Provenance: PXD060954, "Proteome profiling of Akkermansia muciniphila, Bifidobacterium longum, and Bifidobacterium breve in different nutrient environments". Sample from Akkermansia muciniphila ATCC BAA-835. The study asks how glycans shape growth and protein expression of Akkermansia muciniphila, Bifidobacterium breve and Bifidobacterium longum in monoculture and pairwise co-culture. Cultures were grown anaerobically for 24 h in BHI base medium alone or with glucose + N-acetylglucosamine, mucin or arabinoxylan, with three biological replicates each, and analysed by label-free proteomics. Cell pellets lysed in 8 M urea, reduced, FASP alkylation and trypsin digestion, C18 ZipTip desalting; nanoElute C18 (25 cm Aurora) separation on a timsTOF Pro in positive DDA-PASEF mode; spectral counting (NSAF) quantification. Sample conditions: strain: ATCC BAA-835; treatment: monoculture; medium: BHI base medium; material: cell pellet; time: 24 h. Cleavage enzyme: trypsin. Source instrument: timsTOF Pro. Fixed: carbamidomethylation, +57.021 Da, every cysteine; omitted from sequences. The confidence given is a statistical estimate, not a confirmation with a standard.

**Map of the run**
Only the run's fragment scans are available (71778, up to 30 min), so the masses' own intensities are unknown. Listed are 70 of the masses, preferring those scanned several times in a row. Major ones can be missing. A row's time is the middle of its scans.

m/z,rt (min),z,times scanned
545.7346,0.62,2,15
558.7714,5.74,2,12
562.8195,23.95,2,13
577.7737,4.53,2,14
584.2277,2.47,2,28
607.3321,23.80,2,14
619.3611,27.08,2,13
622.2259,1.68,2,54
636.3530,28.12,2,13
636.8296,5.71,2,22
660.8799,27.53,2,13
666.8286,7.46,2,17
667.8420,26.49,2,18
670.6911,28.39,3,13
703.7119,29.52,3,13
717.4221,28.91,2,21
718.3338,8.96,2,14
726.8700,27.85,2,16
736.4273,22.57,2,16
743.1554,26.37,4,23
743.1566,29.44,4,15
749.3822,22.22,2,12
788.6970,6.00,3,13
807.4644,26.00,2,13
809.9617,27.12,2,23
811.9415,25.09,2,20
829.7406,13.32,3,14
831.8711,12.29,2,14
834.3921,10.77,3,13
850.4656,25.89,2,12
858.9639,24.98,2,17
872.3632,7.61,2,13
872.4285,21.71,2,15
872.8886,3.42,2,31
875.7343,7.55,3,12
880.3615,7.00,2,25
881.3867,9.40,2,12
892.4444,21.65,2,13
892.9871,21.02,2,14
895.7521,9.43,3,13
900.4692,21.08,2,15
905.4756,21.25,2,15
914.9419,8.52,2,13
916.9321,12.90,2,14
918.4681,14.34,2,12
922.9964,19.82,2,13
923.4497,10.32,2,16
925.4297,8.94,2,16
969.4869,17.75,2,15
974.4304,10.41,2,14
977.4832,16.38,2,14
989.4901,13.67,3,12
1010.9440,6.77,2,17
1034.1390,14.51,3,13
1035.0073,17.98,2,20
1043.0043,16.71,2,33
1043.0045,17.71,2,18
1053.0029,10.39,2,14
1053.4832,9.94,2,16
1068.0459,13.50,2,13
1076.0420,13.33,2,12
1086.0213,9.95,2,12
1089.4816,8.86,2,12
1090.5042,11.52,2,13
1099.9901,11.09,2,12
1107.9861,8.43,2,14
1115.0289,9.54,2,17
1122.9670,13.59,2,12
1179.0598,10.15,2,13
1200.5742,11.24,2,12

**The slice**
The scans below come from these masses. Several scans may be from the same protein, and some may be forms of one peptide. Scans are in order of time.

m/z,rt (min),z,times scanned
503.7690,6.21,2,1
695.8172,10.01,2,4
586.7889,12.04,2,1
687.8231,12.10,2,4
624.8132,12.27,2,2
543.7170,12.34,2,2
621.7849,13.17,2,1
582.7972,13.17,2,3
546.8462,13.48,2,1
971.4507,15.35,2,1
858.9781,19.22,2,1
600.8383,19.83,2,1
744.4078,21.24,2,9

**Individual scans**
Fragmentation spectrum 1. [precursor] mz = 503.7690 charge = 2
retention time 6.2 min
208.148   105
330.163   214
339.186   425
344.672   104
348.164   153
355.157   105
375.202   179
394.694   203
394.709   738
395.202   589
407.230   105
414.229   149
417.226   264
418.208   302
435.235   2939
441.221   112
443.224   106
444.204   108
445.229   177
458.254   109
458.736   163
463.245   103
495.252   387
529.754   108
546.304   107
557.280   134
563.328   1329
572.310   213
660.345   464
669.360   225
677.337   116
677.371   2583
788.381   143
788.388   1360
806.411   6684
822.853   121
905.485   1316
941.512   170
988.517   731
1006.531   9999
Possible sequences:
#1 TVENKPYR [0.99]
Assigned peaks:
435.235  y3 +PYR
563.328  y4 +K
677.371  y5 +N
339.186  y5^2+
806.411  y6 +E
905.485  y7 +V
330.163  b3 +TVE
444.204  b4 +N
572.310  b5 +K
669.360  b6 +P
417.226  y3-H2O
418.208  y3-NH3
546.304  y4-NH3
660.345  y5-NH3
394.709  y6-H2O^2+
395.202  y6-NH3^2+
495.252  parent-NH3^2+
1006.531  parent

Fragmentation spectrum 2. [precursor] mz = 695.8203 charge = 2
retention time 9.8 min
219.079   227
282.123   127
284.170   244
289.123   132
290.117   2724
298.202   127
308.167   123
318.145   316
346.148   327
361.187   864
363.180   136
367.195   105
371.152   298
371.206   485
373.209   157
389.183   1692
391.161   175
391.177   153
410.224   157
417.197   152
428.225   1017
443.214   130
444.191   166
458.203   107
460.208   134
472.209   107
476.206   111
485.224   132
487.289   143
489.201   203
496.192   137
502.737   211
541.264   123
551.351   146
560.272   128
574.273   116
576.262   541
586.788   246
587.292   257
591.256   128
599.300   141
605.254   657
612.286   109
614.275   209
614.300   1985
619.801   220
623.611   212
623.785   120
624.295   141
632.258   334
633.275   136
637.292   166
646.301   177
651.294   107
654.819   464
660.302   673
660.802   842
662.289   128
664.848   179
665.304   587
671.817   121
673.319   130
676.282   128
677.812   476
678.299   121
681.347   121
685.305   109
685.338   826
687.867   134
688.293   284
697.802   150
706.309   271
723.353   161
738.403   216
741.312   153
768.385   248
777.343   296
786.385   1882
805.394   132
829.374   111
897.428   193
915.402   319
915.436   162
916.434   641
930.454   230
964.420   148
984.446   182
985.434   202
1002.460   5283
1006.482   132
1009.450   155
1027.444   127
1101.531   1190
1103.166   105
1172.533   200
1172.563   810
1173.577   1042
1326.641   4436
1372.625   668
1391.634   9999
Possible sequences:
#1 AM(ox)AVSETAWGSHK [0.99]
Assigned peaks:
284.170  y2 +HK
371.206  y3 +S
428.225  y4 +G
614.300  y5 +W
685.338  y6 +A
786.385  y7 +T
915.436  y8 +E
1002.460  y9 +S
1101.531  y10 +V
1172.563  y11 +A
586.788  y11^2+
660.302  y12^2+ +M(ox)
219.079  b2 +AM(ox)
290.117  b3 +A
389.183  b4 +V
605.254  b6 +SE
706.309  b7 +T
777.343  b8 +A
768.385  y7-H2O
897.428  y8-H2O
984.446  y9-H2O
985.434  y9-NH3
651.294  y12-H2O^2+
458.203  b5-H2O
688.293  b7-H2O
361.187  a4
318.145  int(M(ox)AV)
417.197  int(VSET)
587.292  y11^2+ isotope
660.802  y12^2+ isotope
1173.577  y11 isotope

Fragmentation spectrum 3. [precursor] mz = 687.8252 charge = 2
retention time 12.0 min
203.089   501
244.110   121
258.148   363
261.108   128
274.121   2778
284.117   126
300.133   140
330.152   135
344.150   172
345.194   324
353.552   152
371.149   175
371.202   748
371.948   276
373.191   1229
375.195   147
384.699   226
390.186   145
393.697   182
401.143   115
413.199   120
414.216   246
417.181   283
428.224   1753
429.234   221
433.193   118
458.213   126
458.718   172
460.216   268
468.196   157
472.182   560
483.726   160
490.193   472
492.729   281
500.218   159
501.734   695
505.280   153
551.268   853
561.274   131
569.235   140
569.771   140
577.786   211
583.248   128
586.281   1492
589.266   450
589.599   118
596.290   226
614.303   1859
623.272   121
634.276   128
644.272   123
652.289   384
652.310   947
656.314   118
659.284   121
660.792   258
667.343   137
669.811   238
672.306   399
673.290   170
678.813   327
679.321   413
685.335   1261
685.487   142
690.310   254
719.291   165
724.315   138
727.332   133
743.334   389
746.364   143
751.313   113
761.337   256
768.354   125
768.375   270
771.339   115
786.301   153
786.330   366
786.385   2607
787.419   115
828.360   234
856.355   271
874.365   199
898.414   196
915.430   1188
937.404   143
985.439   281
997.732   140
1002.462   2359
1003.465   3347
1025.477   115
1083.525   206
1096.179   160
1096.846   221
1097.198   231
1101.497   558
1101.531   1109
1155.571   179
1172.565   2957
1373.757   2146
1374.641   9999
Compared with scan 2, this peptide measures about 15.99 Da lighter. Recurring here: that scan's y4, y5, y6, y7, y8, y9, y10 and y11. Moved by the same mass, divided by the ion's charge: that scan's b3 to 274.121, b4 to 373.191, b6 to 589.266, b7 to 690.310, y12^2+ to 652.310.
Possible sequences:
#1 AMAVSETAWGSHK [0.99]
Assigned peaks:
371.202  y3 +SHK
428.224  y4 +G
614.303  y5 +W
685.335  y6 +A
786.385  y7 +T
393.697  y7^2+
915.430  y8 +E
458.213  y8^2+
1002.462  y9 +S
501.734  y9^2+
1101.531  y10 +V
551.268  y10^2+
1172.565  y11 +A
652.310  y12^2+ +M
274.121  b3 +AMA
373.191  b4 +V
460.216  b5 +S
589.266  b6 +E
690.310  b7 +T
596.290  y5-H2O
768.375  y7-H2O
985.439  y9-NH3
492.729  y9-H2O^2+
1083.525  y10-H2O
577.786  y11-H2O^2+
672.306  b7-H2O
743.334  b8-H2O
345.194  a4
678.813  parent-H2O^2+
1374.641  parent
468.196  int(WGSH)
679.321  parent-H2O^2+ isotope

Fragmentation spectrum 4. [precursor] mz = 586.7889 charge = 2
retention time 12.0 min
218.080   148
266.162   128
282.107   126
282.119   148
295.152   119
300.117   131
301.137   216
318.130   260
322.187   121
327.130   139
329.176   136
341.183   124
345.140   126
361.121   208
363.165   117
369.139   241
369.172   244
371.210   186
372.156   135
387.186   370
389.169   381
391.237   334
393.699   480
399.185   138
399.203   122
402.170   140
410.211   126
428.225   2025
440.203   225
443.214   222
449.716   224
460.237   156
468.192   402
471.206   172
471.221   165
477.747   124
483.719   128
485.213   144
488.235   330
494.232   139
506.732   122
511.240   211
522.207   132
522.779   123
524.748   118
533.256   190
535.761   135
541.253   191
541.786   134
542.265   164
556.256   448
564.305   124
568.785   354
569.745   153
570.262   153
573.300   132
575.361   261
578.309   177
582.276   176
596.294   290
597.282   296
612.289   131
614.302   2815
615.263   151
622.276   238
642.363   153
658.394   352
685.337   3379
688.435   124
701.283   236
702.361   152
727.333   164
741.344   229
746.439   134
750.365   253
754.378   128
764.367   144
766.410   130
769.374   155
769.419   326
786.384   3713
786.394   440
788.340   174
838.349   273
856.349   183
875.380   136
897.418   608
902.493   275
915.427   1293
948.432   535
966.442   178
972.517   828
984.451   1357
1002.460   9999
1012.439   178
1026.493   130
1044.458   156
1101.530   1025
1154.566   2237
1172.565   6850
Relative to scan 3, the neutral mass is about 202.07 Da lighter. Shared peaks include scan 3's y4, y5, y6, y7, y7^2+, y8, y9 and y10. Moved by the same mass: scan 3's b6 to 387.186 (b4 here), b7 to 488.235 (b5 here).
Possible sequences:
#1 AVSETAWGSHK [0.99]
Assigned peaks:
428.225  y4
614.302  y5 +W
685.337  y6 +A
786.394  y7 +T
393.699  y7^2+
915.427  y8 +E
1002.460  y9 +S
1101.530  y10 +V
387.186  b4
488.235  b5 +T
266.162  y2-H2O
410.211  y4-H2O
596.294  y5-H2O
597.282  y5-NH3
897.418  y8-H2O
984.451  y9-H2O
542.265  y10-H2O^2+
369.172  b4-H2O
541.253  b6-H2O
727.333  b7-H2O
460.237  a5
1172.565  parent
282.119  int(GSH)
300.117  int(SET-H2O)
318.130  int(SET)

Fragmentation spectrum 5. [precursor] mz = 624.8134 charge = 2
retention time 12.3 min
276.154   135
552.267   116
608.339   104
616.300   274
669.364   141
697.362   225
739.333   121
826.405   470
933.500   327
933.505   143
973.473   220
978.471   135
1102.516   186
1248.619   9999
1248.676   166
Possible sequences:
#1 NRPSLEEFEK [0.90]
Assigned peaks:
276.154  y2 +EK
552.267  y4 +EF
978.471  y8
697.362  b6
826.405  b7 +E
973.473  b8 +F
1102.516  b9 +E
669.364  a6
616.300  parent-NH3^2+
1248.619  parent

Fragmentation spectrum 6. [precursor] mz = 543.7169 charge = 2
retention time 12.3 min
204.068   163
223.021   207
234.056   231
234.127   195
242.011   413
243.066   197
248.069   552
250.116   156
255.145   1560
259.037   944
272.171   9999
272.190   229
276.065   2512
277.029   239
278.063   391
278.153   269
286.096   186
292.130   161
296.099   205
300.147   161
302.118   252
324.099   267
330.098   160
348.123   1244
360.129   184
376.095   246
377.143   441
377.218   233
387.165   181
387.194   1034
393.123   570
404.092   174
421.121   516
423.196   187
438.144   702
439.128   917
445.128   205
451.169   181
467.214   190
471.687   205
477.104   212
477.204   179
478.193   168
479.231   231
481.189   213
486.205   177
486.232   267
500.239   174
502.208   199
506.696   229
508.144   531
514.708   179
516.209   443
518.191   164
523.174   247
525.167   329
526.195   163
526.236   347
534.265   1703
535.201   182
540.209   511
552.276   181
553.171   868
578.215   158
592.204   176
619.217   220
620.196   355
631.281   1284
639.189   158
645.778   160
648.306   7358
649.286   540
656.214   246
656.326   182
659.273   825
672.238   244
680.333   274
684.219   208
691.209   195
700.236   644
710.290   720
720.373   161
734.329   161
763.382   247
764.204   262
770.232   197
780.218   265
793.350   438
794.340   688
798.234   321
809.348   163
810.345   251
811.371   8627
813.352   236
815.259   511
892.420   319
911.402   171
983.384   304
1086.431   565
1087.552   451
Possible sequences:
#1 DCYNFDPR [0.99]
Assigned peaks:
272.171  y2 +PR
387.194  y3 +D
534.265  y4 +F
648.306  y5 +N
811.371  y6 +Y
486.205  y7^2+ +C
276.065  b2 +DC
439.128  b3 +Y
553.171  b4 +N
700.236  b5 +F
815.259  b6 +D
255.145  y2-NH3
631.281  y5-NH3
794.340  y6-NH3
477.204  y7-H2O^2+
421.121  b3-H2O
798.234  b6-NH3
248.069  a2
672.238  a5
535.201  parent-NH3^2+
1086.431  parent
324.099  int(CY)
377.143  int(NFD)
438.144  int(CYN)
540.209  int(YNFD)

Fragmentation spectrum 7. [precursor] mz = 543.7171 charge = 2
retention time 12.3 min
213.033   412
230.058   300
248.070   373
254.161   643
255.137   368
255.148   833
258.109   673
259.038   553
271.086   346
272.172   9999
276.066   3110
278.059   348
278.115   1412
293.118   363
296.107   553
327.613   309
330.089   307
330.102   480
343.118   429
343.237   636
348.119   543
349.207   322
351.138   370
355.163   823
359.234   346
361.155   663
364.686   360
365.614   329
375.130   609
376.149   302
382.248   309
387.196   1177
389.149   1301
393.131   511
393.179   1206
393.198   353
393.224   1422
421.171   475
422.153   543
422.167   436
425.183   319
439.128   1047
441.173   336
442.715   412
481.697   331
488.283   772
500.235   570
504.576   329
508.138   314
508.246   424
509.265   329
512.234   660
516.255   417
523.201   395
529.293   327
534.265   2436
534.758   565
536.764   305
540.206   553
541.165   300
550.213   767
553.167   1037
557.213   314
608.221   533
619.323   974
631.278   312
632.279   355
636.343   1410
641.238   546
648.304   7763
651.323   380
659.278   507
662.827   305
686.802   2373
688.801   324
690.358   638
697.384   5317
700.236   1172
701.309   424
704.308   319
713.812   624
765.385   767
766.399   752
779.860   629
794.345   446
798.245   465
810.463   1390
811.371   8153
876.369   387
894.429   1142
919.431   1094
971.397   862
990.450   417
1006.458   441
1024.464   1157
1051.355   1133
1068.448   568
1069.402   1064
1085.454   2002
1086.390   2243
The same precursor as scan 6 and at about the same time. Recurring here: scan 6's b3, b4, b5, y2, y3, y4, y5 and y6.
Possible sequences:
#1 DCYNFDPR [0.99]
Assigned peaks:
272.172  y2 +PR
387.196  y3 +D
534.265  y4 +F
648.304  y5 +N
811.371  y6 +Y
971.397  y7 +C
276.066  b2 +DC
439.128  b3 +Y
553.167  b4 +N
700.236  b5 +F
254.161  y2-H2O
255.148  y2-NH3
516.255  y4-H2O
631.278  y5-NH3
794.345  y6-NH3
798.245  b6-NH3
248.070  a2
278.115  int(YN)
425.183  int(YNF)
540.206  int(YNFD)
Probably co-isolated: AIAADYEEEKDFAR (3+, m/z 543.26): y3 393.224, y4 508.246, y5 636.343, y6 765.385, y7 894.429

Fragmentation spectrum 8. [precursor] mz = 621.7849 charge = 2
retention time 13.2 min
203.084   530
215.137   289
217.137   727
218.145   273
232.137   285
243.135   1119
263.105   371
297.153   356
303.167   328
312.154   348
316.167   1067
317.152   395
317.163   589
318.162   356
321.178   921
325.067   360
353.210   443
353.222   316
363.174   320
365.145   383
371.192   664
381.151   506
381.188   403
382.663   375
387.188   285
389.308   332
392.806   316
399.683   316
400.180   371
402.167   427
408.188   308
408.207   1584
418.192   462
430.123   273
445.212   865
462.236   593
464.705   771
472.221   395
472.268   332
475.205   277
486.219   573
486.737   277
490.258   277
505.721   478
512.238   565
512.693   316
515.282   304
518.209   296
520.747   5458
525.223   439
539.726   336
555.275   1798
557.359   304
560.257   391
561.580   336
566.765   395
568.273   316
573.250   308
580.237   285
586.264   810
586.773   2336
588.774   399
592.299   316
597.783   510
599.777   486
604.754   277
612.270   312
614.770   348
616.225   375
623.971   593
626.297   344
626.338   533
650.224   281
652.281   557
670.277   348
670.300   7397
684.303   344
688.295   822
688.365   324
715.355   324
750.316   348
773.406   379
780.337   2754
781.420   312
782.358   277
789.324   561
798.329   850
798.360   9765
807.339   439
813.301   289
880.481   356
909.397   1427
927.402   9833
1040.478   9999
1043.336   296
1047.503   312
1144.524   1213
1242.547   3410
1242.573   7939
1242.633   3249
Possible sequences:
#1 AMLEQDFSSSK [0.99]
Assigned peaks:
321.178  y3 +SSK
408.207  y4 +S
555.275  y5 +F
670.300  y6 +D
798.360  y7 +Q
399.683  y7^2+
927.402  y8 +E
1040.478  y9 +L
520.747  y9^2+
586.264  y10^2+ +M
203.084  b2 +AM
316.167  b3 +L
445.212  b4 +E
688.295  b6 +QD
303.167  y3-H2O
909.397  y8-H2O
512.238  y9-NH3^2+
670.277  b6-H2O
215.137  int(LE-CO)
243.135  int(LE)
371.192  int(LEQ)
486.219  int(LEQD)

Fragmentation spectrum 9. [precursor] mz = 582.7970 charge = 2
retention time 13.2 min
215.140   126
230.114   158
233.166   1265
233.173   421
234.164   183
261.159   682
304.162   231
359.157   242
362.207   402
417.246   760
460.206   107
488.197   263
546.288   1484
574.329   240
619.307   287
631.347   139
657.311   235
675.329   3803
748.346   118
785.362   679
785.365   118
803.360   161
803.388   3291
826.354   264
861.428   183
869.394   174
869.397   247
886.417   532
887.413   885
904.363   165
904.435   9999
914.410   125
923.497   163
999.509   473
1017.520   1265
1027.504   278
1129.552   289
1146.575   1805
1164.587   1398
Possible sequences:
#1 FITQEEIER [0.99]
Assigned peaks:
304.162  y2 +ER
417.246  y3 +I
546.288  y4 +E
675.329  y5 +E
803.388  y6 +Q
904.435  y7 +T
1017.520  y8 +I
261.159  b2 +FI
362.207  b3 +T
619.307  b5 +QE
748.346  b6 +E
861.428  b7 +I
886.417  y7-H2O
887.413  y7-NH3
999.509  y8-H2O
233.166  a2
1164.587  parent
215.140  int(IT)
230.114  int(TQ)
359.157  int(TQE)
488.197  int(TQEE)

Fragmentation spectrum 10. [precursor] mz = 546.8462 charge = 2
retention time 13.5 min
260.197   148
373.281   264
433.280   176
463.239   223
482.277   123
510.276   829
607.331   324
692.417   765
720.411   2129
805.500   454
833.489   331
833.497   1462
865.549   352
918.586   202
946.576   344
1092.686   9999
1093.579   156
Possible sequences:
#1 ARPGGAPILLK [0.99]
Assigned peaks:
260.197  y2 +LK
373.281  y3 +L
865.549  y9
433.280  y9^2+
510.276  b6
607.331  b7 +P
720.411  b8 +I
833.497  b9 +L
946.576  b10 +L
692.417  a8
805.500  a9
918.586  a10
1092.686  parent

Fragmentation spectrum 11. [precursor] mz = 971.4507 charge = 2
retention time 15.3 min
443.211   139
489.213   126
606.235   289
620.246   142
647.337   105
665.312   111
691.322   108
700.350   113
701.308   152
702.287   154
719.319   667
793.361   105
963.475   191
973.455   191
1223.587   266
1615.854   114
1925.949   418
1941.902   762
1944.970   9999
Possible sequences:
#1 ITNCMVPYAVQSSDTAGK [0.90]
Assigned peaks:
665.312  y7
793.361  y8 +Q
963.475  y10 +AV
1223.587  y12 +PY
489.213  b4
620.246  b5 +M
719.319  b6 +V
701.308  b6-H2O
702.287  b6-NH3
691.322  a6
1941.902  parent

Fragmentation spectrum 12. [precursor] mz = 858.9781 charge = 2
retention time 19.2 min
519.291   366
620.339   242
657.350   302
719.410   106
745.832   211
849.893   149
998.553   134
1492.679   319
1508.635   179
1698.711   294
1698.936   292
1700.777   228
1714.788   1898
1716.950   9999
Possible sequences:
#1 TKEQGIDLIVTPQFK [0.90]
Assigned peaks:
519.291  y4
620.339  y5 +T
719.410  y6 +V
657.350  b6
998.553  b9 +DLI
1716.950  parent

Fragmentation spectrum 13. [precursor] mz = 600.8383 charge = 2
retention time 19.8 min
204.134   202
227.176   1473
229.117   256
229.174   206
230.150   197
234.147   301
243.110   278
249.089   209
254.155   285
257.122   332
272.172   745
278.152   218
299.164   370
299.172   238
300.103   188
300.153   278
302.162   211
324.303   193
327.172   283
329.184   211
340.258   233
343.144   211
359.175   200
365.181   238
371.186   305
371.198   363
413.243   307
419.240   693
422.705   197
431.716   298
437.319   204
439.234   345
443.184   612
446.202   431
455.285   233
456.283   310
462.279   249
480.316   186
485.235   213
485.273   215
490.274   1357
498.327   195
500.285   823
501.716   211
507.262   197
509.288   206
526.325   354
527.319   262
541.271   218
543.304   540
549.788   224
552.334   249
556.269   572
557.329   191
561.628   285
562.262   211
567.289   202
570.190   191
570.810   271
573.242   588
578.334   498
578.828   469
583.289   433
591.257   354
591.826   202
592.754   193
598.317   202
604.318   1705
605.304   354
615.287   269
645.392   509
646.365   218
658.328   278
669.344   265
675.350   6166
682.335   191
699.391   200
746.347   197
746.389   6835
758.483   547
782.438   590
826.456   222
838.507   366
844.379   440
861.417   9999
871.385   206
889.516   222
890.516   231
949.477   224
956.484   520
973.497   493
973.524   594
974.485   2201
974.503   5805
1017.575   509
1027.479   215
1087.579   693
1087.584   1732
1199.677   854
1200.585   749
Possible sequences:
#1 LLIDAANAFPR [0.99]
Assigned peaks:
272.172  y2 +PR
419.240  y3 +F
490.274  y4 +A
604.318  y5 +N
675.350  y6 +A
746.389  y7 +A
861.417  y8 +D
974.503  y9 +I
1087.584  y10 +L
227.176  b2 +LL
340.258  b3 +I
455.285  b4 +D
526.325  b5 +A
782.438  b8 +ANA
658.328  y6-NH3
365.181  y7-NH3^2+
422.705  y8-NH3^2+
956.484  y9-H2O
498.327  a5
591.826  parent-H2O^2+
229.117  int(ID)
257.122  int(AAN)
300.153  int(IDA)

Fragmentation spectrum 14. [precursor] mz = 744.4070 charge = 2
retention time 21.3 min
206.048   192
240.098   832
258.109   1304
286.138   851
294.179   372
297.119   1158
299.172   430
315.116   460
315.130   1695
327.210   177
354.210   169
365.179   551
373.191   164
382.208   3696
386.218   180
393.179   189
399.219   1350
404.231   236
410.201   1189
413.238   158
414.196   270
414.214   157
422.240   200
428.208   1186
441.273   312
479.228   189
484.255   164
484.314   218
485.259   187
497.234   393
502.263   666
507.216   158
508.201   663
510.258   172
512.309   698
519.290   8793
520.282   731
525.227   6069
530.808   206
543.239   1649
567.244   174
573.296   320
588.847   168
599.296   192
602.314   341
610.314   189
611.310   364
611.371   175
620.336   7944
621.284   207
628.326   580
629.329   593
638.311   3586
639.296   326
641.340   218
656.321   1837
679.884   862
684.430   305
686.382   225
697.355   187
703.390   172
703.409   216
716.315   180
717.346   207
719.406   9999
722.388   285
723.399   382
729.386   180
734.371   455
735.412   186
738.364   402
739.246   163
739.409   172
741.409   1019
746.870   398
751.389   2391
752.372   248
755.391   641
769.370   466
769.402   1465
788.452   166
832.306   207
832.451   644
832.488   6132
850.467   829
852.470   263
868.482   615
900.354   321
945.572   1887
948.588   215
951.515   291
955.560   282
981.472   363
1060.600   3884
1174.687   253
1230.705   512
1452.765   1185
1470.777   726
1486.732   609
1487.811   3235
Against scan 12, this peptide measures about 229.14 Da lighter. Recurring here: that scan's y4, y5 and y6. Moved by the same mass: that scan's b6 to 428.208 (b4 here), b9 to 769.402 (b7 here).
Possible sequences:
#1 EQGIDLIVTPQFK [0.99]
Assigned peaks:
294.179  y2 +FK
422.240  y3 +Q
519.290  y4 +P
620.336  y5 +T
719.406  y6 +V
832.488  y7 +I
945.572  y8 +L
1060.600  y9 +D
530.808  y9^2+
1230.705  y11 +GI
679.884  y12^2+ +Q
258.109  b2 +EQ
315.130  b3 +G
428.208  b4 +I
543.239  b5 +D
656.321  b6 +L
769.402  b7 +I
868.482  b8 +V
502.263  y4-NH3
240.098  b2-H2O
297.119  b3-H2O
410.201  b4-H2O
525.227  b5-H2O
638.311  b6-H2O
639.296  b6-NH3
751.389  b7-H2O
752.372  b7-NH3
850.467  b8-H2O
951.515  b9-H2O
628.326  a6
741.409  a7
1487.811  parent
286.138  int(GID)
299.172  int(QGI)
399.219  int(GIDL)
414.196  int(QGID)

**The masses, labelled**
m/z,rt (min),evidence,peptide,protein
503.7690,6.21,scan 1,TVENKPYR,beta-N-acetylhexosaminidase (B2UQX3)
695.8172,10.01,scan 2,AM(ox)AVSETAWGSHK,beta-N-acetylhexosaminidase (B2UQX3)
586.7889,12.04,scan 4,AVSETAWGSHK,beta-N-acetylhexosaminidase (B2UQX3)
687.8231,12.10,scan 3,AMAVSETAWGSHK,beta-N-acetylhexosaminidase (B2UQX3)
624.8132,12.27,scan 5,NRPSLEEFEK,beta-N-acetylhexosaminidase (B2UQX3)
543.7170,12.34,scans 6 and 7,DCYNFDPR,beta-N-acetylhexosaminidase (B2UQX3)
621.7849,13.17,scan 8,AMLEQDFSSSK,Cardiolipin synthase (B2UP72)
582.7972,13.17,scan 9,FITQEEIER,beta-N-acetylhexosaminidase (B2UQX3)
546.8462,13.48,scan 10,ARPGGAPILLK,beta-N-acetylhexosaminidase (B2UQX3)
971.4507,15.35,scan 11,ITNCMVPYAVQSSDTAGK,Cardiolipin synthase (B2UP72)
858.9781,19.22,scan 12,TKEQGIDLIVTPQFK,beta-N-acetylhexosaminidase (B2UQX3)
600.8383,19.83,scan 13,LLIDAANAFPR,Cardiolipin synthase (B2UP72)
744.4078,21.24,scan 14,EQGIDLIVTPQFK,beta-N-acetylhexosaminidase (B2UQX3)

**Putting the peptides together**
- Scans 1, 2, 3, 4, 5, 6, 7, 9, 10, 12 and 14: 9 peptides of beta-N-acetylhexosaminidase (Amuc_1032, B2UQX3). These scans cover residues 358-372, 389-407, 444-466, 486-493 and 496-504 of its 518 residues.
- Scans 8, 11 and 13: 3 peptides of Cardiolipin synthase (Amuc_2033, B2UP72). These scans cover residues 86-103, 124-134 and 446-456 of its 484 residues.